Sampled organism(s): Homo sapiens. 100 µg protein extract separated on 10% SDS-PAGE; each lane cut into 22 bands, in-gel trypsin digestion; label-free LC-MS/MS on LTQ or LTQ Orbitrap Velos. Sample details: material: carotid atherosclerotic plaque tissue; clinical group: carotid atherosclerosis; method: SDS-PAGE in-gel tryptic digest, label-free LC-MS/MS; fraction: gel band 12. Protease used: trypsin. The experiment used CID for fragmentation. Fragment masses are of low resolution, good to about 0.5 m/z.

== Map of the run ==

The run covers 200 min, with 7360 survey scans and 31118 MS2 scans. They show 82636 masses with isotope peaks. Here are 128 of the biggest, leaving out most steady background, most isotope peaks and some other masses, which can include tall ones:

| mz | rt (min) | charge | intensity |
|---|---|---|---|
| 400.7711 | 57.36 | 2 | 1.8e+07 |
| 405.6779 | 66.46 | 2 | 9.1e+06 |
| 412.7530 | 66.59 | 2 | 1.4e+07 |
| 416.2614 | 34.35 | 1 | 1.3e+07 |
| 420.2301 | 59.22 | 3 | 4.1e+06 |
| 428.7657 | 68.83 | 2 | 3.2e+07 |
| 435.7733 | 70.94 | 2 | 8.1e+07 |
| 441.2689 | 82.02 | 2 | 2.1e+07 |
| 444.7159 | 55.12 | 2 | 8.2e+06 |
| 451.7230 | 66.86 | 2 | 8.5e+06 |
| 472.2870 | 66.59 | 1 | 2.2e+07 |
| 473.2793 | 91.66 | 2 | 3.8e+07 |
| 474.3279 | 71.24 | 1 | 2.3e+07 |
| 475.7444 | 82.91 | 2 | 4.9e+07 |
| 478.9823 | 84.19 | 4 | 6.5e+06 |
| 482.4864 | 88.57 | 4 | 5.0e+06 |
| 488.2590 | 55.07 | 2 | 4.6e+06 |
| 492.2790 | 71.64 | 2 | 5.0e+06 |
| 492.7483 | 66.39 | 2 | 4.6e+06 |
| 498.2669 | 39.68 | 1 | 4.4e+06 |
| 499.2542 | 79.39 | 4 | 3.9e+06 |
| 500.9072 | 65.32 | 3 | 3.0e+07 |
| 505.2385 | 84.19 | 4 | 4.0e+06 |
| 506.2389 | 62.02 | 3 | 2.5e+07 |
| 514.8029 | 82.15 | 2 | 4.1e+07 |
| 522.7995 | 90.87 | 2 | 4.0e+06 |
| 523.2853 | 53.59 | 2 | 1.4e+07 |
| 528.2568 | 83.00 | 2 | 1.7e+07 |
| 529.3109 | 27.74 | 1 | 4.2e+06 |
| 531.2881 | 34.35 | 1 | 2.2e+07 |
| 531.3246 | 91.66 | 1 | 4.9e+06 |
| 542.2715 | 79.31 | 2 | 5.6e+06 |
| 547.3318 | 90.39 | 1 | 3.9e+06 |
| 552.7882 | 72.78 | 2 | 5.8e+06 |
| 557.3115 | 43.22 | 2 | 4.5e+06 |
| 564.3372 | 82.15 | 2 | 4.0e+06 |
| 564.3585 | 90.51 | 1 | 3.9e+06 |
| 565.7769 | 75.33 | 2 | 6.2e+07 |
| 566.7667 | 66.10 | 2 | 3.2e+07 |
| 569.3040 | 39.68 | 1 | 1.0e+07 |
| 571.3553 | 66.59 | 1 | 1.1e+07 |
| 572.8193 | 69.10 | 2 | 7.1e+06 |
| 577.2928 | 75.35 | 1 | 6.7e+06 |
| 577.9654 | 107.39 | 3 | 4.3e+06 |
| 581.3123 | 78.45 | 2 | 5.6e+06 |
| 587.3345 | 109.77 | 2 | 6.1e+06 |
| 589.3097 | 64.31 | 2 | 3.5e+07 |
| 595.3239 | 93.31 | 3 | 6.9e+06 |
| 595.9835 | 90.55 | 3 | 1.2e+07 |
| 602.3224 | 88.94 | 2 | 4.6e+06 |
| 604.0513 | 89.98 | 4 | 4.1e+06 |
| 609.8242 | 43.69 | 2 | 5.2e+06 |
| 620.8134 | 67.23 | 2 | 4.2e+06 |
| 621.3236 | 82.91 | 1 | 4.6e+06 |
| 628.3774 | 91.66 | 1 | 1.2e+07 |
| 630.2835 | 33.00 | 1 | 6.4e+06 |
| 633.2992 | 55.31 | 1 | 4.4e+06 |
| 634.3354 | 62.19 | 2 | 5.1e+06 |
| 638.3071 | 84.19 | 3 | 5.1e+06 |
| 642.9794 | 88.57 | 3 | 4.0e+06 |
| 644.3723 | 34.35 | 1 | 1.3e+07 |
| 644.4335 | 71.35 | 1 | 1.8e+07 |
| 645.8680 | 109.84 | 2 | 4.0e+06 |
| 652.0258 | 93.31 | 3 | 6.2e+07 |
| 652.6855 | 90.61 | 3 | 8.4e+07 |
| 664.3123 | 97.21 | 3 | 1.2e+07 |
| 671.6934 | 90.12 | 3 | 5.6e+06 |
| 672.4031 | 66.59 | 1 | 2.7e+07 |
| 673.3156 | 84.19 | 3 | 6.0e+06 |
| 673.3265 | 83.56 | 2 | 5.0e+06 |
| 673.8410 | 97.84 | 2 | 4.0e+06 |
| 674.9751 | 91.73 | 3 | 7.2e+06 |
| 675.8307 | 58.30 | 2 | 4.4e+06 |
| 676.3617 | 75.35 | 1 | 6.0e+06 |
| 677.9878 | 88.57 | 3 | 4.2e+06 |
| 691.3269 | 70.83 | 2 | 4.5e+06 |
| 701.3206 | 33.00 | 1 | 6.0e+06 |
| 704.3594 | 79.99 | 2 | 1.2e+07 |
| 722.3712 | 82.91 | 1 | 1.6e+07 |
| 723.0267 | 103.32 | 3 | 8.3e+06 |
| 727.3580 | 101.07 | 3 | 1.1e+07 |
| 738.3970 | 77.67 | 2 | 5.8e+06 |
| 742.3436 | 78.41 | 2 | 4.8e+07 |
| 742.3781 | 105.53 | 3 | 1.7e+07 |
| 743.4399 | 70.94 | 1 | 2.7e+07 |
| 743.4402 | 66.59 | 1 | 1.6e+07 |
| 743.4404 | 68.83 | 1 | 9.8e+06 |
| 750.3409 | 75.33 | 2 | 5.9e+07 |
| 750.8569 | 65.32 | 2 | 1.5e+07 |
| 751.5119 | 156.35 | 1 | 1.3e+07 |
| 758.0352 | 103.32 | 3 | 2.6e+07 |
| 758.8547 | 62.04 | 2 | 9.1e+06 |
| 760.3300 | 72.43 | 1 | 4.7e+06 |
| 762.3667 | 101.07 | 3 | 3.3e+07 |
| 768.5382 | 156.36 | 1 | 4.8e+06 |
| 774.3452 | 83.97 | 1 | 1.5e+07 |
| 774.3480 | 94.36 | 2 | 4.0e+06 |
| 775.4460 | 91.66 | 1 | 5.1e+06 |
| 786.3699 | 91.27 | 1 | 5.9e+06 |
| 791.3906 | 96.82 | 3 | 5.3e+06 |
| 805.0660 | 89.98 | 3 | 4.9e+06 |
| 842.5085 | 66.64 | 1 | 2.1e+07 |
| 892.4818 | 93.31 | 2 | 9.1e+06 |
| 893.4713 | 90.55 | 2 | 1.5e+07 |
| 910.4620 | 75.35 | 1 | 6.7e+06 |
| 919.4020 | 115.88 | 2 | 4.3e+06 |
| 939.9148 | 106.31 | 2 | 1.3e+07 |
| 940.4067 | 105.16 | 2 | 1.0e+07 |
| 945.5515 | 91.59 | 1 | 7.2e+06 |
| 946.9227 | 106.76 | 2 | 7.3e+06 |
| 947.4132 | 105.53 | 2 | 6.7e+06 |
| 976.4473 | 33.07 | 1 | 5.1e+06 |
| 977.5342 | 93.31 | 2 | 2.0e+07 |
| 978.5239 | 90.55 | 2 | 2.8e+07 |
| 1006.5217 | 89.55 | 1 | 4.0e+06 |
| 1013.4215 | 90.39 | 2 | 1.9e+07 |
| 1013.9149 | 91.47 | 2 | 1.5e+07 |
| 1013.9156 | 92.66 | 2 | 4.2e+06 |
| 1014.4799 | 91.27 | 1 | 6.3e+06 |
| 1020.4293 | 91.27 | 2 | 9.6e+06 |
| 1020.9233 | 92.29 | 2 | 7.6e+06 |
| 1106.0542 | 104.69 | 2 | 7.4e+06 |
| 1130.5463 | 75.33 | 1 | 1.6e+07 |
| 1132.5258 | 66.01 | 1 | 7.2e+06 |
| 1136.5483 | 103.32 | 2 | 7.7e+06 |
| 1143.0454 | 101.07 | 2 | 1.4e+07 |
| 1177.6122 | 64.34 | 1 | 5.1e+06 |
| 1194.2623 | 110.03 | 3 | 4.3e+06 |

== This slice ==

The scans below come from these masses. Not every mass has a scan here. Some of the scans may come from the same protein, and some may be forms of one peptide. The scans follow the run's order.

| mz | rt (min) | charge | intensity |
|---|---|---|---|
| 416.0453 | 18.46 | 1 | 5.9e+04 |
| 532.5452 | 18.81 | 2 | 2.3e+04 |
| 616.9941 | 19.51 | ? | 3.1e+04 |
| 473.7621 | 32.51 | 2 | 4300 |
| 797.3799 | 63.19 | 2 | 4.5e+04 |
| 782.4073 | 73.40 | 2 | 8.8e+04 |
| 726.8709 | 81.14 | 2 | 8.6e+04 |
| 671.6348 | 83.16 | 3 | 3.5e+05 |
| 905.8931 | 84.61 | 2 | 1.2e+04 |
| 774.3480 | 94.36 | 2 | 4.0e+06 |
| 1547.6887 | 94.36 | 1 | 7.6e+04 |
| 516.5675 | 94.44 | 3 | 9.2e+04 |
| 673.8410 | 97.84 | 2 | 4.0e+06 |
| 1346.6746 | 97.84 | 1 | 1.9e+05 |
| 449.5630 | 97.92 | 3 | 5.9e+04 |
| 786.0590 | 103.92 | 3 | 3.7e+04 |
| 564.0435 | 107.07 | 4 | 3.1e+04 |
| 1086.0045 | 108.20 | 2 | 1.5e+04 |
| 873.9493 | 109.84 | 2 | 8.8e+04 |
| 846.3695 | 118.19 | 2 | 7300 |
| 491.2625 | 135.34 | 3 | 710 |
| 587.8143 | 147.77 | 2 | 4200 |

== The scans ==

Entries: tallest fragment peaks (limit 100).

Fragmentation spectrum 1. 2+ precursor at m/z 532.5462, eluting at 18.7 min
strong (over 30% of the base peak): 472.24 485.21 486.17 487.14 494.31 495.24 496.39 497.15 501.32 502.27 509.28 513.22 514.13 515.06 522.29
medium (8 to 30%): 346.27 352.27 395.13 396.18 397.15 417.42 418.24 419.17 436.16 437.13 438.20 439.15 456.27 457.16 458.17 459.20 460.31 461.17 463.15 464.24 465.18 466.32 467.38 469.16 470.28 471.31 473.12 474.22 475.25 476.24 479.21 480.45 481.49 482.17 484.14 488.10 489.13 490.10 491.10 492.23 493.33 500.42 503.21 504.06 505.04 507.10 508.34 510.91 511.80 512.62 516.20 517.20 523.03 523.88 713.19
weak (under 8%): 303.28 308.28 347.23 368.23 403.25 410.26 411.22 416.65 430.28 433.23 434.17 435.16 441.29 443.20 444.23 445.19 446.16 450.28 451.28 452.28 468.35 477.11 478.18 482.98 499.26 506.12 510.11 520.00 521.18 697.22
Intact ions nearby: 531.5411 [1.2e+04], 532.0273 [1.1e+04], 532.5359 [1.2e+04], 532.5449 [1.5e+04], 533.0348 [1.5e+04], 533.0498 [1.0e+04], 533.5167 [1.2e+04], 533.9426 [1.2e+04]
Peaks accounted for: no assignments
Putative peptide: no peptide assigned

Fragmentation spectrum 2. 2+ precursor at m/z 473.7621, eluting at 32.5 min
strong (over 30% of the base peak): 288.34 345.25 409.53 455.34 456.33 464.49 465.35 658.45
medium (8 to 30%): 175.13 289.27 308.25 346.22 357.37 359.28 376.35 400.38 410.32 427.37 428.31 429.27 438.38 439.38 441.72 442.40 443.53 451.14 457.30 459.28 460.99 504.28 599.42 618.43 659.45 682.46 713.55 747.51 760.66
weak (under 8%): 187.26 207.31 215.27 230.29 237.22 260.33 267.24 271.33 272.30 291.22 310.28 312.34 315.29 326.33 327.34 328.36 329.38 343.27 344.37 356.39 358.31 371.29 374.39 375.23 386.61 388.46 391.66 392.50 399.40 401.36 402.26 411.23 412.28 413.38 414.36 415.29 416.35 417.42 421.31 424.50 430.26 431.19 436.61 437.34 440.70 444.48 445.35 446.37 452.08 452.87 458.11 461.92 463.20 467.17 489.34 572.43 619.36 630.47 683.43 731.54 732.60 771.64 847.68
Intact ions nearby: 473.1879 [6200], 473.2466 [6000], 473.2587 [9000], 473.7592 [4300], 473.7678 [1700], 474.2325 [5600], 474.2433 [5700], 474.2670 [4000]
Peaks accounted for: 175.13 is y1 +R; 288.34 is y2 +L; 359.28 is y3 +A; 572.43 is y5 +VN; 375.23 is b4; 271.33 is y2-NH3; 260.33 is a3; 456.33 is b5-H2O or y4-NH3; 659.45 is y6 or b7; 464.49 is p-H2O(2+)
Putative peptide: VGMSVNALR
How sure: probable
Next best: GRLDSELR picked at isotope +1 (unlikely)

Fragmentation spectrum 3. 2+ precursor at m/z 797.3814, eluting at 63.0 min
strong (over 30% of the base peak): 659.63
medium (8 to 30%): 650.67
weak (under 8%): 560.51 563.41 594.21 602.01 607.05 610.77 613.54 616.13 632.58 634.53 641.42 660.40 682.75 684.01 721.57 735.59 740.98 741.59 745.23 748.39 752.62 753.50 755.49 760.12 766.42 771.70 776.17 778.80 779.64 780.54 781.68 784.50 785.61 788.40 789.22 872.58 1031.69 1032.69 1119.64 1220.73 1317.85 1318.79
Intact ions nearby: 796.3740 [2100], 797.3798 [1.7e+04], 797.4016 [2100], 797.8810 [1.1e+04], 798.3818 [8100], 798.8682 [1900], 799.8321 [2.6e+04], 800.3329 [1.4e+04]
Peaks accounted for: 735.59 is y6; 872.58 is y7 +H; 1032.69 is y8 +C[Carbamidomethyl]; 1119.64 is y9 +S; 560.51 is y9(2+); 1317.85 is y11 +PT; 659.63 is y11(2+); 740.98 is y12(2+) +Y; 650.67 is y11-H2O(2+); 1318.79 is y11+i
Putative peptide: LYPTSC[Carbamidomethyl]HTAC[Propionamide]TLR
How sure: likely

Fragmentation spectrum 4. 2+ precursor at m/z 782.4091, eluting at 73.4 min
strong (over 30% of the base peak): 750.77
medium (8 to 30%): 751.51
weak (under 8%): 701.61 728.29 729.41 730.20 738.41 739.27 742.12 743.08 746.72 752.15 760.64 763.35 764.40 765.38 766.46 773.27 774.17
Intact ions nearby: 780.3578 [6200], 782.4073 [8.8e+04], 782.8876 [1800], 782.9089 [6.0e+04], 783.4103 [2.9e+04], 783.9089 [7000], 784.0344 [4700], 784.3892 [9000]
Peaks accounted for: 729.41 is b6-H2O
Putative peptide: RM[Oxidation]WVTGVVTQGASR
How sure: possible

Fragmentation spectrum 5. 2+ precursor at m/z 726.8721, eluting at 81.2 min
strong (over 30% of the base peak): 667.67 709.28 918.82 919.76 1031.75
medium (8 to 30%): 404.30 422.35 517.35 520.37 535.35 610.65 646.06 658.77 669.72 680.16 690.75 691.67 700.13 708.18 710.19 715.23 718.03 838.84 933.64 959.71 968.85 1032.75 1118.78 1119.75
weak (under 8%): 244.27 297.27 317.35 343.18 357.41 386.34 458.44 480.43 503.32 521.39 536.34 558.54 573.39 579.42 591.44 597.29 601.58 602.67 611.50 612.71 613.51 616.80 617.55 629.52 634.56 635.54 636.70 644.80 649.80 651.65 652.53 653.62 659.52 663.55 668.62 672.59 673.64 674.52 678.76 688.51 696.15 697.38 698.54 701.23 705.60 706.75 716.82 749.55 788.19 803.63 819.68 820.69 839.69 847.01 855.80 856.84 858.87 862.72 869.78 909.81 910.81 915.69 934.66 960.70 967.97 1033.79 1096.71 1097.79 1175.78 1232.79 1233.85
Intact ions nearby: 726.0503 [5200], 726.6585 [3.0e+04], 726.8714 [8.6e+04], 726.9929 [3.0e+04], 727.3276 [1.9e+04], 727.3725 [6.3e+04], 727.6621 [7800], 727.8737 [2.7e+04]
Peaks accounted for: 422.35 is y5; 535.35 is y6 +L; 634.56 is y7 +V; 862.72 is y9 +NN; 933.64 is y10 +A; 1096.71 is y11 +Y; 244.27 is b2 +KD; 357.41 is b3 +L; 520.37 is b4 +Y; 591.44 is b5 +A; 705.60 is b6 +N; 819.68 is b7 +N; 918.82 is b8 +V; 1031.75 is b9 +L; 1118.78 is b10 +S; 1175.78 is b11 +G; 1232.79 is b12 +G; 667.67 is b13(2+) +T; 317.35 is y4-H2O; 404.30 is y5-H2O; 517.35 is y6-H2O; 915.69 is y10-H2O; 503.32 is b4-NH3; 573.39 is b5-H2O; 688.51 is b6-NH3; 718.03 is p-H2O(2+); 521.39 is b4+i; 536.34 is y6+i; 635.54 is y7+i; 706.75 is b6+i; 820.69 is b7+i; 919.76 is b8+i; 934.66 is y10+i; 1032.75 is b9+i; 1097.79 is y11+i; 1119.75 is b10+i; 1233.85 is b12+i
Putative peptide: KDLYANNVLSGGTT
How sure: confident

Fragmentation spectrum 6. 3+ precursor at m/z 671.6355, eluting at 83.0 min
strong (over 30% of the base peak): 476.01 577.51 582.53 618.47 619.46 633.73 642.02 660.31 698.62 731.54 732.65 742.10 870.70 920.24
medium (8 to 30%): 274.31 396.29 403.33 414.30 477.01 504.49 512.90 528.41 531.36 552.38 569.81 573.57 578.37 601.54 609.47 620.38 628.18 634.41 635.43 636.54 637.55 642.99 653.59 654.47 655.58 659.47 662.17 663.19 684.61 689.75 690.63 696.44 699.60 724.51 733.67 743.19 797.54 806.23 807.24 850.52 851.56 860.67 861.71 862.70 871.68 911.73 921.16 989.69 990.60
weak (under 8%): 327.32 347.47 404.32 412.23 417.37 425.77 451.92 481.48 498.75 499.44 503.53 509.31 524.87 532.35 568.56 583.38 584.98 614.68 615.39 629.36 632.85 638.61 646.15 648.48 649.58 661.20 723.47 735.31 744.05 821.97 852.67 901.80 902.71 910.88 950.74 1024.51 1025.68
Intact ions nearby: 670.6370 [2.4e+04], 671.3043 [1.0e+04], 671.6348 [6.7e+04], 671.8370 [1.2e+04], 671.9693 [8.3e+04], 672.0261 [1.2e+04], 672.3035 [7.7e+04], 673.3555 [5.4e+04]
Peaks accounted for: 274.31 is y2 +VR; 403.33 is y3 +E; 531.36 is y4 +Q; 618.47 is y5 +S; 731.54 is y6 +I; 860.67 is y7 +E; 989.69 is y8 +E; 582.53 is y9(2+) +C[Propionamide]; 901.80 is y15(2+); 509.31 is b4; 850.52 is b8; 425.77 is b8(2+); 1024.51 is b9 +C[Propionamide]; 512.90 is b9(2+); 577.51 is b10(2+) +E; 642.02 is b11(2+) +E; 698.62 is b12(2+) +I; 742.10 is b13(2+) +S; 806.23 is b14(2+) +Q; 870.70 is b15(2+) +E; 920.24 is b16(2+) +V; 404.32 is y3+i; 532.35 is y4+i; 619.46 is y5+i; 851.56 is b8+i; 990.60 is y8+i
Putative peptide: NPC[Carbamidomethyl]HNGGLC[Propionamide]EEISQEVR
How sure: likely

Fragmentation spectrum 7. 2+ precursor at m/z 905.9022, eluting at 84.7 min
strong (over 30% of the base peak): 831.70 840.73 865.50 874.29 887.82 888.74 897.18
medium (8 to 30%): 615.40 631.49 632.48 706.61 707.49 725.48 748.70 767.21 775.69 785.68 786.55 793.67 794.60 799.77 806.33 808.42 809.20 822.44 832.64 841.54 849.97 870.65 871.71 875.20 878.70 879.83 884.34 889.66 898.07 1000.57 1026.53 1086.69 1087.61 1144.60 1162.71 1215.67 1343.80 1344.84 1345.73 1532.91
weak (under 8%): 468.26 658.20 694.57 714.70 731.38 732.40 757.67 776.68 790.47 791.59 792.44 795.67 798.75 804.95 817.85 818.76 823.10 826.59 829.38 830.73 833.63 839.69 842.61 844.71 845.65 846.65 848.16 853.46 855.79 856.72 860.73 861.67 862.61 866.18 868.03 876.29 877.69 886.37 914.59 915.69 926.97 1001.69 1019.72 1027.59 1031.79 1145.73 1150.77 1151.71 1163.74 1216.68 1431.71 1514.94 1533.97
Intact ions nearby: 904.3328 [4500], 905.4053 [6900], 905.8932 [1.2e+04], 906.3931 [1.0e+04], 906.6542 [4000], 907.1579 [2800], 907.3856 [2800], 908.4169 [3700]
Peaks accounted for: 725.48 is y6; 1026.53 is y9 +EGD; 1343.80 is y12 +FGL; 615.40 is b5; 785.68 is b7 +GL; 914.59 is b8 +E; 1086.69 is b10 +GD; 1215.67 is b11 +E; 1344.84 is b12 +E; 1431.71 is b13 +S; 1532.91 is b14 +T; 767.21 is b14(2+); 1514.94 is b14-H2O; 831.70 is b15-H2O(2+); 757.67 is a7; 840.73 is y7 or b15(2+); 897.18 is p-H2O(2+); 1027.59 is y9+i; 1087.61 is b10+i; 1216.68 is b11+i; 1345.73 is b12+i; 1533.97 is b14+i
Putative peptide: SKDHFGLEGDEESTM[Oxidation]L
How sure: probable

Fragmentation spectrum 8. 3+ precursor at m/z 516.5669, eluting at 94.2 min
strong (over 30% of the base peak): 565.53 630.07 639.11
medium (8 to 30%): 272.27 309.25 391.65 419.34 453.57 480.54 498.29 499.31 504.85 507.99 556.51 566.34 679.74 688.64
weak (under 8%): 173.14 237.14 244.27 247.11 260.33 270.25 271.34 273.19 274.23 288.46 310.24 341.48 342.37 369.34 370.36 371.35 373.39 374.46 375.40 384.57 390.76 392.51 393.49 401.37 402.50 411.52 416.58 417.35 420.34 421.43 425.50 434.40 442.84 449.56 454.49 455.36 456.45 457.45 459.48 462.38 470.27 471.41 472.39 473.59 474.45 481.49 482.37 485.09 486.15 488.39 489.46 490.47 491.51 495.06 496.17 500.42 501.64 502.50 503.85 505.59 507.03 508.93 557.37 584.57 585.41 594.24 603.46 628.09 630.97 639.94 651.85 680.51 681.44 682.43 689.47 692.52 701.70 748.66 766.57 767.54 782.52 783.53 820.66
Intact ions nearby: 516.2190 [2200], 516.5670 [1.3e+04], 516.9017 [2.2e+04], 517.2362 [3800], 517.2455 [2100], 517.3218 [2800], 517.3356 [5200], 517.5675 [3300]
Peaks accounted for: 681.44 is y5; 782.52 is y6 +T; 391.65 is y6(2+); 565.53 is y9(2+) +PSY; 639.11 is y10(2+) +F; 688.64 is y11(2+) +V; 272.27 is b3 +GDV; 419.34 is b4 +F; 766.57 is b7 +PSY; 507.99 is y8-H2O(2+); 630.07 is y10-H2O(2+); 401.37 is b4-H2O; 498.29 is b5-H2O; 499.31 is b5-NH3; 500.42 is b5-NH3+i; 682.43 is y5+i; 767.54 is b7+i; 783.53 is y6+i
Putative peptide: GDVFPSYTC[Carbamidomethyl]TC[Carbamidomethyl]LK
How sure: confident

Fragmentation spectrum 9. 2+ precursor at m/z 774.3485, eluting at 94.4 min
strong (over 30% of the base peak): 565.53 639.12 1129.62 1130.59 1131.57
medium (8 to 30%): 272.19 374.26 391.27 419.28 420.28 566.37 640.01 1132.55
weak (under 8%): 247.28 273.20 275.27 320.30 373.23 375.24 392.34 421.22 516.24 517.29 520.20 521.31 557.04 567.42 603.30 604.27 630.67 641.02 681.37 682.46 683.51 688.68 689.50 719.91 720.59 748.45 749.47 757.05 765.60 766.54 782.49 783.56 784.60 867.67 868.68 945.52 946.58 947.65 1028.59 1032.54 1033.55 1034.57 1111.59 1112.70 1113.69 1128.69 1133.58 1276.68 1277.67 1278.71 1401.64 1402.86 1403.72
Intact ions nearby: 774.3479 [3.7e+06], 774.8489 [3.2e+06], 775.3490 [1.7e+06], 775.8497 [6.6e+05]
Same neutral mass as scan 8, at another charge and at about the same time. Shared peaks include that scan's b3, b4, y5, y6, y9(2+) and y10(2+).
Peaks accounted for: 420.28 is y3 +C[Carbamidomethyl]LK; 521.31 is y4 +T; 681.37 is y5 +C[Carbamidomethyl]; 782.49 is y6 +T; 945.52 is y7 +Y; 1032.54 is y8 +S; 1129.62 is y9 +P; 565.53 is y9(2+); 1276.68 is y10 +F; 639.12 is y10(2+); 272.19 is b3 +GDV; 419.28 is b4 +F; 516.24 is b5 +P; 603.30 is b6 +S; 1401.64 is b12; 1111.59 is y9-H2O; 748.45 is b7-H2O; 391.27 is a4; 765.60 is p-H2O(2+); 421.22 is y3+i; 682.46 is y5+i; 1033.55 is y8+i; 1112.70 is y9-H2O+i; 1130.59 is y9+i; 1277.67 is y10+i
Putative peptide: GDVFPSYTC[Carbamidomethyl]TC[Carbamidomethyl]LK
How sure: confident

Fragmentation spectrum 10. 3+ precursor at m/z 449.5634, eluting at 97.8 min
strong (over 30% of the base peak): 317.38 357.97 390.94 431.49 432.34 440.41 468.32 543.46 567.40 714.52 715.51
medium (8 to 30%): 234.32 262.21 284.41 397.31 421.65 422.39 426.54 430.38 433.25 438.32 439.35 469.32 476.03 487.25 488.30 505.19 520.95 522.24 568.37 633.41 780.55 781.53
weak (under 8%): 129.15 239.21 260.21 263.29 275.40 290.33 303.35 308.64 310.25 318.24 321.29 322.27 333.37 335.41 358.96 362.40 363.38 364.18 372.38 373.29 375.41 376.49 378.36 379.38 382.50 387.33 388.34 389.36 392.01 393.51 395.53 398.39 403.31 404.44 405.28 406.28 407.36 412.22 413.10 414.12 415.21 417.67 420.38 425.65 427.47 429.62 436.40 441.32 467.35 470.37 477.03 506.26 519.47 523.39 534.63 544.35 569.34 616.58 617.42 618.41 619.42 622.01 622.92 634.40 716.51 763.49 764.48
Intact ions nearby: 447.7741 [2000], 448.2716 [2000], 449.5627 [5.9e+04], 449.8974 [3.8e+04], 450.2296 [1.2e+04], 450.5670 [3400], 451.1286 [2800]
Peaks accounted for: 310.25 is y2 +YK; 397.31 is y3 +S; 468.32 is y4 +A; 567.40 is y5 +V; 284.41 is y5(2+); 714.52 is y6 +F; 357.97 is y6(2+); 421.65 is y7(2+) +Q; 543.46 is y10(2+) +GSV; 262.21 is b2 +NF; 406.28 is b4 +GS; 505.19 is b5 +V; 633.41 is b6 +Q; 317.38 is b6(2+); 780.55 is b7 +F; 390.94 is b7(2+); 440.41 is b8(2+) +V; 476.03 is b9(2+) +A; 487.25 is b5-H2O; 431.49 is b8-H2O(2+); 398.39 is y3+i; 469.32 is y4+i; 506.26 is b5+i; 568.37 is y5+i; 634.40 is b6+i; 715.51 is y6+i; 781.53 is b7+i
Putative peptide: NFGSVQFVASYK
How sure: confident

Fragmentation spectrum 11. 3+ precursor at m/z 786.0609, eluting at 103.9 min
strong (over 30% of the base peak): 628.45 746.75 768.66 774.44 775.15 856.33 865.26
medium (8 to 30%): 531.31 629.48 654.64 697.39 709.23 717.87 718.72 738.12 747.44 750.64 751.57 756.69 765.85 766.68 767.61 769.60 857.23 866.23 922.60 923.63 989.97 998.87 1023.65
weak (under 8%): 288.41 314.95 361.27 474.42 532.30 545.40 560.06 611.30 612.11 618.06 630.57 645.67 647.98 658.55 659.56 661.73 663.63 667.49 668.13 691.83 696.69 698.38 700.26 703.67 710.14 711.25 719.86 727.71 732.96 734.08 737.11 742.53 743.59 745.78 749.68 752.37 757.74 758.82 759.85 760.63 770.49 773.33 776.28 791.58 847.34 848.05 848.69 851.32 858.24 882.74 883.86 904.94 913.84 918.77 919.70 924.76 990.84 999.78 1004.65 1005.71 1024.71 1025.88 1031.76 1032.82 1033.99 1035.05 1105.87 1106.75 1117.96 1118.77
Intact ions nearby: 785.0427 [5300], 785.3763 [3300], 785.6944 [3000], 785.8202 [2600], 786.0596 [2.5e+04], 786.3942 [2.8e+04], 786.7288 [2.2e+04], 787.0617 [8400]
Peaks accounted for: 361.27 is y3 +ADR; 474.42 is y4 +I; 531.31 is y5 +G; 628.45 is y6 +P; 922.60 is y8 +MY; 1023.65 is y9 +T; 717.87 is b14(2+); 865.26 is b16(2+) +MY; 998.87 is b19(2+) +PGI; 774.44 is b15-H2O(2+) or y7-NH3; 856.33 is b16-H2O(2+) or b16-NH3(2+); 989.97 is b19-NH3(2+) or b19-H2O(2+); 532.30 is y5+i; 629.48 is y6+i; 923.63 is y8+i; 1024.71 is y9+i
Putative peptide: KDLYANNVLSGGTTMYPGIADR
How sure: confident

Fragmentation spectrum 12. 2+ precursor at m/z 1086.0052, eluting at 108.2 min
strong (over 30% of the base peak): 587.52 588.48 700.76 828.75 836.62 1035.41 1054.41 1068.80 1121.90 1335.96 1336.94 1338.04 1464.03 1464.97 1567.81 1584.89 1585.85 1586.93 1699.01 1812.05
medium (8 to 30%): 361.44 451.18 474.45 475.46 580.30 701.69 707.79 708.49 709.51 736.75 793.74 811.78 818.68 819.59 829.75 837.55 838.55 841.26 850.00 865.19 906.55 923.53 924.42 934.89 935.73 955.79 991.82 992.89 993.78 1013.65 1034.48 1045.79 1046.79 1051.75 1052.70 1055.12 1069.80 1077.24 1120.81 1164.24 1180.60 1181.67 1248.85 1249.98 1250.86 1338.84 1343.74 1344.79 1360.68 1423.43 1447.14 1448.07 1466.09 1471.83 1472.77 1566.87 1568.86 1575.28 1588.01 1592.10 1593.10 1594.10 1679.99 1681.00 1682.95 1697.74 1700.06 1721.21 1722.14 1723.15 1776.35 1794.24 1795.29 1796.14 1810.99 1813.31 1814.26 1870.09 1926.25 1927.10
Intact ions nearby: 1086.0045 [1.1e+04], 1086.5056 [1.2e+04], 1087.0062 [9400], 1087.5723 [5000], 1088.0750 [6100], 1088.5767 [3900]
Peaks accounted for: 361.44 is y3 +DVK; 474.45 is y4 +L; 587.52 is y5 +L; 700.76 is y6 +I; 828.75 is y7 +Q; 991.82 is y8 +Y; 1120.81 is y9 +E; 1248.85 is y10 +Q; 1335.96 is y11 +S; 1464.03 is y12 +Q; 1592.10 is y13 +Q; 1721.21 is y14 +E; 934.89 is y15(2+) +M[Oxidation]; 451.18 is b3 +C[Carbamidomethyl]E[Methyl]M[Oxidation]; 580.30 is b4 +E; 708.49 is b5 +Q; 836.62 is b6 +Q; 923.53 is b7 +S; 1051.75 is b8 +Q; 1180.60 is b9 +E; 1343.74 is b10 +Y; 1471.83 is b11 +Q; 1584.89 is b12 +I; 1810.99 is b14 +LL; 1926.25 is b15 +D; 811.78 is y7-NH3; 906.55 is b7-NH3; 1566.87 is b12-H2O; 1567.81 is b12-NH3; 1679.99 is b13-H2O; 1077.24 is p-H2O(2+); 475.46 is y4+i; 701.69 is y6+i; 709.51 is b5+i; 829.75 is y7+i; 837.55 is b6+i; 924.42 is b7+i; 992.89 is y8+i; 1052.70 is b8+i; 1181.67 is b9+i; 1249.98 is y10+i; 1344.79 is b10+i; 1464.97 is y12+i; 1568.86 is b12-NH3+i; 1585.85 is b12+i; 1593.10 is y13+i; 1681.00 is b13-H2O+i; 1722.14 is y14+i; 1927.10 is b15+i
Putative peptide: C[Carbamidomethyl]E[Methyl]M[Oxidation]EQQSQEYQILLDVK
How sure: likely
Next best: C[Carbamidomethyl]EM[Oxidation]E[Methyl]QQSQEYQILLDVK (unlikely)

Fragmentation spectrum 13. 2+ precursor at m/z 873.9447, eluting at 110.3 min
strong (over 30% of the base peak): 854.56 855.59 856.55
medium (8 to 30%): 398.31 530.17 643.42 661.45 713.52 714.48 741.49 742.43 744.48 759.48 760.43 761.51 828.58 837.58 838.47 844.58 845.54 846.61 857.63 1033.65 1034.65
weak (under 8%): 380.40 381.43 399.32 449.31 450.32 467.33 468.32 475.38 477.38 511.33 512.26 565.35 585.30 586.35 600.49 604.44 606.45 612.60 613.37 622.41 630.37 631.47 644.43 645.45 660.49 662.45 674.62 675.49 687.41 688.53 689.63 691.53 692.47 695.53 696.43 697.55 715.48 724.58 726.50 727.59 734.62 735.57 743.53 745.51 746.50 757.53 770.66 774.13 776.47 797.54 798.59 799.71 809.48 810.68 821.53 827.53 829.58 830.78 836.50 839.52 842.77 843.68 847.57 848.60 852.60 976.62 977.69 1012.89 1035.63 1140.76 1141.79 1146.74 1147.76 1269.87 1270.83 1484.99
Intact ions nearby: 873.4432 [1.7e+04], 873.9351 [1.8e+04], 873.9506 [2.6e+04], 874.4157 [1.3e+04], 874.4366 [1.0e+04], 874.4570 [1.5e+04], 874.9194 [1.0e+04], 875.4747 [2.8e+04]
Peaks accounted for: 477.38 is y4; 606.45 is y5 +E; 1033.65 is y9; 713.52 is b7; 1140.76 is b11; 695.53 is b7-H2O; 696.43 is b7-NH3; 742.43 is a8; 1034.65 is y9+i
Putative peptide: AQVTSLLGELQESQSR picked at isotope +1
How sure: likely
Next best: AQ[Deamidated]VTSLLGELQESQSR (unlikely)

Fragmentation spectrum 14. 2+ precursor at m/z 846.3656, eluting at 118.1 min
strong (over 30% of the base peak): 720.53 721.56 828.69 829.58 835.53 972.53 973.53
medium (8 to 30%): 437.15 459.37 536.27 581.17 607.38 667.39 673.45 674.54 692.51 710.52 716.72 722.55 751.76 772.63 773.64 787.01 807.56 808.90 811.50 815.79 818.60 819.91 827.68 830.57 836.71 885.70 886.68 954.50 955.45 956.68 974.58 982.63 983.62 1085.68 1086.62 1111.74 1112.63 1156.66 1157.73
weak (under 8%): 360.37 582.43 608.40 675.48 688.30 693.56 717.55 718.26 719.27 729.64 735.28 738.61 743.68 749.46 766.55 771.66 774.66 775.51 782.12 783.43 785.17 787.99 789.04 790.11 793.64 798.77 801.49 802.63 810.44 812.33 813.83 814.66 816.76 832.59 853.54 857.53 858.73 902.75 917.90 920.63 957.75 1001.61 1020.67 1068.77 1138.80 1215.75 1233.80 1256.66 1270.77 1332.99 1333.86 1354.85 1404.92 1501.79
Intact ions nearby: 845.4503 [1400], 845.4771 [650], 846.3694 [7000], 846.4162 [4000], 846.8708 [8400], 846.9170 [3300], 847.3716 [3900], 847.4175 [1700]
Peaks accounted for: 581.17 is y5; 710.52 is y6 +E; 857.53 is y7 +F; 972.53 is y8 +D; 1085.68 is y9 +L; 1156.66 is y10 +A; 437.15 is b3 +LC[Carbamidomethyl]Y; 536.27 is b4 +V; 607.38 is b5 +A; 720.53 is b6 +L; 835.53 is b7 +D; 982.63 is b8 +F; 1111.74 is b9 +E; 1354.85 is b11 +NE; 1501.79 is b12 +M[Oxidation]; 807.56 is a7; 692.51 is a6 or y6-H2O; 608.40 is b5+i; 721.56 is b6+i; 836.71 is b7+i; 858.73 is y7+i; 973.53 is y8+i; 1086.62 is y9+i; 1112.63 is b9+i; 1157.73 is y10+i
Putative peptide: LC[Carbamidomethyl]YVALDFENEM[Oxidation]AT
How sure: confident

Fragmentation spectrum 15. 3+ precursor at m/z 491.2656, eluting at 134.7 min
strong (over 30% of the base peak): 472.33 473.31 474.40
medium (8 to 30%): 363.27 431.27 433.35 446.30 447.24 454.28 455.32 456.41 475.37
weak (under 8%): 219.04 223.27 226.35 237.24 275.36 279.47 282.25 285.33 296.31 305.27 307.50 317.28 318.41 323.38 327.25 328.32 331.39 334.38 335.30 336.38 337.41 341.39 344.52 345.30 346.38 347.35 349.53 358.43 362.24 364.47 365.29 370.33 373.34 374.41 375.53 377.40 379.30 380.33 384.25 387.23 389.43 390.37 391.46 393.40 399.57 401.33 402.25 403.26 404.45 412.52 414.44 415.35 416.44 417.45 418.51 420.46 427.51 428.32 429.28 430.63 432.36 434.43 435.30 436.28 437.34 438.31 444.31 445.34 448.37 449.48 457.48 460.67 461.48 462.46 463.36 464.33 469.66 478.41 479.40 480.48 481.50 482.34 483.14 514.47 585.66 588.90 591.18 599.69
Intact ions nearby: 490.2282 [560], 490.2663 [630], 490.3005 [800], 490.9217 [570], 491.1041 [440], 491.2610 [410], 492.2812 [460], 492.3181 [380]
Peaks accounted for: no assignments
Putative peptide: none found

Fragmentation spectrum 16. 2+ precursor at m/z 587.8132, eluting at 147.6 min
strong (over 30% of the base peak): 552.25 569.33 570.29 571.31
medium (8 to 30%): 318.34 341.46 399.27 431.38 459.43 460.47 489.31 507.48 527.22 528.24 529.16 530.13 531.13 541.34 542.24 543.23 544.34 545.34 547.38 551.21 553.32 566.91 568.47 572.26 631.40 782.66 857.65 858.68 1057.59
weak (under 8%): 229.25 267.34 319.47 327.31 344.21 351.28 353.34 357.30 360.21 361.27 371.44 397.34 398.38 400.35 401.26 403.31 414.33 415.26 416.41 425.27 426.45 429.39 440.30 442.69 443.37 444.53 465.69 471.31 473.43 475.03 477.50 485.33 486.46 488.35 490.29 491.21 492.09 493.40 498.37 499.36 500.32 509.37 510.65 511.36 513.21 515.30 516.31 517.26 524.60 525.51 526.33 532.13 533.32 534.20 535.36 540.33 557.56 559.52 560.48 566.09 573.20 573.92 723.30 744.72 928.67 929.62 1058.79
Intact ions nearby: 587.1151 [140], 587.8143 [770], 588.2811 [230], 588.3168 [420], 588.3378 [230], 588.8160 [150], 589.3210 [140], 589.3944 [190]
Peaks accounted for: 431.38 is y3 +RQK; 544.34 is b4; 414.33 is y3-NH3; 397.34 is b3-H2O; 526.33 is b4-H2O; 527.22 is b4-NH3; 631.40 is b5 or y5; 545.34 is b4+i
Putative peptide: EREESLRQK
How sure: possible
Next best: STEPKSQRNK (unlikely)

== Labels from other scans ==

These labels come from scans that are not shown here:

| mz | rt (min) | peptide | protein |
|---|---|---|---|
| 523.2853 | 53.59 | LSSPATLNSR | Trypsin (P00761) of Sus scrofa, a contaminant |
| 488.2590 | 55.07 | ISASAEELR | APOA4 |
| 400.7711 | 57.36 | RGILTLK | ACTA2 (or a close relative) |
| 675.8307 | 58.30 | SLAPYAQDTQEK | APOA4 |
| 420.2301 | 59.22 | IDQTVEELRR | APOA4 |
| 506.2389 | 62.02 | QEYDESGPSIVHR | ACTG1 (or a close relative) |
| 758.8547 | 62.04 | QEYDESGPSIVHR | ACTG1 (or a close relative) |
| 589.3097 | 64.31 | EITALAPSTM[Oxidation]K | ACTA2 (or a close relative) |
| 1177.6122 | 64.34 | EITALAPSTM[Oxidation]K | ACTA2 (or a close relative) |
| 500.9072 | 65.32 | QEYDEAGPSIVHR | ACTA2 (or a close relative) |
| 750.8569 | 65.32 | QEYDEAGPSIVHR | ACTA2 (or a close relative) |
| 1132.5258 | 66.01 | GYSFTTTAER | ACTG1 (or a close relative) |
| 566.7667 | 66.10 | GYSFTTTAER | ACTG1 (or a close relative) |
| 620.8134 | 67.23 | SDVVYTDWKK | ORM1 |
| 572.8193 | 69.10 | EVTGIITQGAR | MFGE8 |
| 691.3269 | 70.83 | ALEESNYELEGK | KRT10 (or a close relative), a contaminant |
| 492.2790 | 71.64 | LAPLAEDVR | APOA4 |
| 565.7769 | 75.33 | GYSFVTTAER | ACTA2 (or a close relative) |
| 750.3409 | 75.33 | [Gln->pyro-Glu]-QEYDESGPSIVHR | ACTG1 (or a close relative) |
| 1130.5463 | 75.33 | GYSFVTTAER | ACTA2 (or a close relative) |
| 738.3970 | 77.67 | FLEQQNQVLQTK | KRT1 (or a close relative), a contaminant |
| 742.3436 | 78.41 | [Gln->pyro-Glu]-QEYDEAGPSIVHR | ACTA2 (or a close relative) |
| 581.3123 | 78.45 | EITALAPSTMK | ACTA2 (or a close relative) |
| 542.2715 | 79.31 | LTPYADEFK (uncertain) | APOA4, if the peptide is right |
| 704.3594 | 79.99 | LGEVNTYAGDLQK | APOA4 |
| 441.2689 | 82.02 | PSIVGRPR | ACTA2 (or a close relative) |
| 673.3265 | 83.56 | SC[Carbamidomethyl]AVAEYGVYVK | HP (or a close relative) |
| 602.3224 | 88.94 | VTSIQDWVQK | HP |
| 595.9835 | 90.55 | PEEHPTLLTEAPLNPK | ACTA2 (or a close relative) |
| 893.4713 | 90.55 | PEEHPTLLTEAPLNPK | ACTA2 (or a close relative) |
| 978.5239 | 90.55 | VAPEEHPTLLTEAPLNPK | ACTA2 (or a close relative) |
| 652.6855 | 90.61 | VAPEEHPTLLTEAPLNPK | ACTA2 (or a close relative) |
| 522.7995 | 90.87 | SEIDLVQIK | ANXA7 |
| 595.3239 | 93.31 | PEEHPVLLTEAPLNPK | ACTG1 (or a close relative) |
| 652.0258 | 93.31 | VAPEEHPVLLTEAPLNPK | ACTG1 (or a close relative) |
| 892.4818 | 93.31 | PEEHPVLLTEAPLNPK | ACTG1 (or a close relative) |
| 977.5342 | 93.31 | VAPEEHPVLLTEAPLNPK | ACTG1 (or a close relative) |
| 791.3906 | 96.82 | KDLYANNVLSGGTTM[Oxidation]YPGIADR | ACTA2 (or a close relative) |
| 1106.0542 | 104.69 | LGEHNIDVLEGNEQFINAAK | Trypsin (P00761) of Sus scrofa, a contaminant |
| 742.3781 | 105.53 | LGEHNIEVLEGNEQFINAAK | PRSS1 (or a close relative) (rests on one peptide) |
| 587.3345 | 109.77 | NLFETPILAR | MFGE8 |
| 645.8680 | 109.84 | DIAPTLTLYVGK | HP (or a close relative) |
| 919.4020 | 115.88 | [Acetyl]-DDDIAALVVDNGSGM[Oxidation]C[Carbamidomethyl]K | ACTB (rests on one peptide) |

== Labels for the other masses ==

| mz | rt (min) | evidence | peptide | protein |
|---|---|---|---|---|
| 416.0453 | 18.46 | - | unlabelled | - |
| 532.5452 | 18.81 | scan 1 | unlabelled | - |
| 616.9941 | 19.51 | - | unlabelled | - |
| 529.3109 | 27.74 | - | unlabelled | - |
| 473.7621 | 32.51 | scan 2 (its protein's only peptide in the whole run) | VGMSVNALR | TCEA2 (rests on one peptide) |
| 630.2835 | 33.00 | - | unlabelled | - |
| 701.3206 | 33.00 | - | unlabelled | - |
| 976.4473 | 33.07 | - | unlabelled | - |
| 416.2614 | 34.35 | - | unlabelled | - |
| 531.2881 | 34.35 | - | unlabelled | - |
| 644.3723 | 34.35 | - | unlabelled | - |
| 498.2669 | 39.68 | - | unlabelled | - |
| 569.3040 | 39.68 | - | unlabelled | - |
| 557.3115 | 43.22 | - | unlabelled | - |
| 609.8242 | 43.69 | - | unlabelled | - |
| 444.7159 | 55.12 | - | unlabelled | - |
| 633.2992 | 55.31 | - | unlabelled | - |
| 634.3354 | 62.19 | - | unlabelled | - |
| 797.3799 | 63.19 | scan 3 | LYPTSC[Carbamidomethyl]HTAC[Propionamide]TLR (uncertain) | MFGE8, if the peptide is right |
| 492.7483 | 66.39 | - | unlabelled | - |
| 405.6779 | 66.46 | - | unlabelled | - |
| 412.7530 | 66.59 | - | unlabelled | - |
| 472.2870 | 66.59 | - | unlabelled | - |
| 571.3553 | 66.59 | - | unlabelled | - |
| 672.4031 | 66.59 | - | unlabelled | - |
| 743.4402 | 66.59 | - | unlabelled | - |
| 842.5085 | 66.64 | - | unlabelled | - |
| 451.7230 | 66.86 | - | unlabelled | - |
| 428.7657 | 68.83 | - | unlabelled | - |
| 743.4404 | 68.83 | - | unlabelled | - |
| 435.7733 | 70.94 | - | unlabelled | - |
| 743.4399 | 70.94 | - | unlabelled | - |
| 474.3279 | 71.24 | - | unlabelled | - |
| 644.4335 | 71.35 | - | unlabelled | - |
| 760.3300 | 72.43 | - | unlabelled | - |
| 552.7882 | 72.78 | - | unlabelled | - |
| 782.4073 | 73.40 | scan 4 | RM[Oxidation]WVTGVVTQGASR (uncertain) | MFGE8, if the peptide is right |
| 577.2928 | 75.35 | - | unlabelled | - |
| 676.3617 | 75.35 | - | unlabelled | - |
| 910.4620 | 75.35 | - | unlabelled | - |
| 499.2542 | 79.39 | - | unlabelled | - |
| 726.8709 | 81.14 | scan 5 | KDLYANNVLSGGTT | ACTA2 (or a close relative) |
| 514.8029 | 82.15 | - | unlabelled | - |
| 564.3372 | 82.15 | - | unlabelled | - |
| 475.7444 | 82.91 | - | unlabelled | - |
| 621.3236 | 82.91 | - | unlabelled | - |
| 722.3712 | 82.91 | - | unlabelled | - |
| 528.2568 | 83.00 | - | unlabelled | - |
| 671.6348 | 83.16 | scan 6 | NPC[Carbamidomethyl]HNGGLC[Propionamide]EEISQEVR (uncertain) | MFGE8, if the peptide is right |
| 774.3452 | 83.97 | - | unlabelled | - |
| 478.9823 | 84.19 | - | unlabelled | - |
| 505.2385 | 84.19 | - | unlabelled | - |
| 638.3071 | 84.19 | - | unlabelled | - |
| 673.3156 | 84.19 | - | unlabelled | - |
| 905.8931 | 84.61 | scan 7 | SKDHFGLEGDEESTM[Oxidation]L | TLN1 |
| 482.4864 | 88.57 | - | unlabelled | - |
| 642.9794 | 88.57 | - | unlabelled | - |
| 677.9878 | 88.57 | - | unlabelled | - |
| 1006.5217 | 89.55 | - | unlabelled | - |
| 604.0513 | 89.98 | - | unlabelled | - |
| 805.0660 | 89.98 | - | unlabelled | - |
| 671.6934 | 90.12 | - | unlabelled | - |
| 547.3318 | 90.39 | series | probably a PEG-type polymer or detergent, one of a series with steps of C2H4O | - |
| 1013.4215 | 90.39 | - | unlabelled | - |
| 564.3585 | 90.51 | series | probably a PEG-type polymer or detergent, one of a series with steps of C2H4O | - |
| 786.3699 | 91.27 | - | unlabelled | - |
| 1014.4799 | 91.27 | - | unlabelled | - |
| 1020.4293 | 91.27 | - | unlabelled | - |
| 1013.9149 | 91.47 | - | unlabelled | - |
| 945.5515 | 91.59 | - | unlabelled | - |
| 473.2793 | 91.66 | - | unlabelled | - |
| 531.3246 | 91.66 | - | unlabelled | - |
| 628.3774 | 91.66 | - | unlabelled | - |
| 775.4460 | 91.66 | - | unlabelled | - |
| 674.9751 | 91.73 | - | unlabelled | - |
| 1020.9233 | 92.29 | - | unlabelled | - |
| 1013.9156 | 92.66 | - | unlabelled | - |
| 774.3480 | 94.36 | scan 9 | GDVFPSYTC[Carbamidomethyl]TC[Carbamidomethyl]LK | MFGE8 |
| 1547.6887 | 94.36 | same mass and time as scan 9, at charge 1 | GDVFPSYTC[Carbamidomethyl]TC[Carbamidomethyl]LK | MFGE8 |
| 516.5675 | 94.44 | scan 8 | GDVFPSYTC[Carbamidomethyl]TC[Carbamidomethyl]LK | MFGE8 |
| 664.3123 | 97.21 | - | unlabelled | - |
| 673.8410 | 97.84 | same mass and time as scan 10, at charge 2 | NFGSVQFVASYK | MFGE8 |
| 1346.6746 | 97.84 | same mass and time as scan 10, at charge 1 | NFGSVQFVASYK | MFGE8 |
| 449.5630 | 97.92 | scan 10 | NFGSVQFVASYK | MFGE8 |
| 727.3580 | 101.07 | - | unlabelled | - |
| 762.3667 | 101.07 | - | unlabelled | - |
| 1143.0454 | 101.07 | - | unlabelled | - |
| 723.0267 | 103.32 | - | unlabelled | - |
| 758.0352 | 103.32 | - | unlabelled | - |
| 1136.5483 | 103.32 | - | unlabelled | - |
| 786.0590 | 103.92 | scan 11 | KDLYANNVLSGGTTMYPGIADR | ACTA2 (or a close relative) |
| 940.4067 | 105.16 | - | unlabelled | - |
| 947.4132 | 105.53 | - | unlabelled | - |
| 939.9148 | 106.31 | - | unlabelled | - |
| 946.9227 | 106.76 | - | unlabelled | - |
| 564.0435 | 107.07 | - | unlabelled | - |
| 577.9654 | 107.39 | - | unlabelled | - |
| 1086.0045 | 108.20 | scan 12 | C[Carbamidomethyl]E[Methyl]M[Oxidation]EQQSQEYQILLDVK (site uncertain) | KRT16 (or a close relative), a contaminant |
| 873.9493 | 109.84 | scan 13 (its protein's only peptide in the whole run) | AQVTSLLGELQESQSR picked at isotope +1 (uncertain) | IKBKG, if the peptide is right (rests on one peptide) |
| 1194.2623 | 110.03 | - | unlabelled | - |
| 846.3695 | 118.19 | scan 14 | LC[Carbamidomethyl]YVALDFENEM[Oxidation]AT | ACTA2 (or a close relative) |
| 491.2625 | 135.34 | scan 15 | unlabelled | - |
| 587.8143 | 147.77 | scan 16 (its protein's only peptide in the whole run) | EREESLRQK (only a guess) | NKAP, if the peptide is right (rests on one peptide) |
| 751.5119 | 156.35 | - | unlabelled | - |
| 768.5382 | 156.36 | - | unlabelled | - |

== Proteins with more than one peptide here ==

- Scans 5, 11 and 14: 3 peptides of Actin, aortic smooth muscle (ACTA2, P62736). These scans cover residues 218-231 and 293-314 of its 377 residues. Each could also come from a close relative.
- Scans 8, 9 and 10: 2 peptides of Lactadherin (MFGE8, Q08431). These scans cover residues 47-59 and 309-320 of its 387 residues. Scans 3, 4 and 6 may belong here too.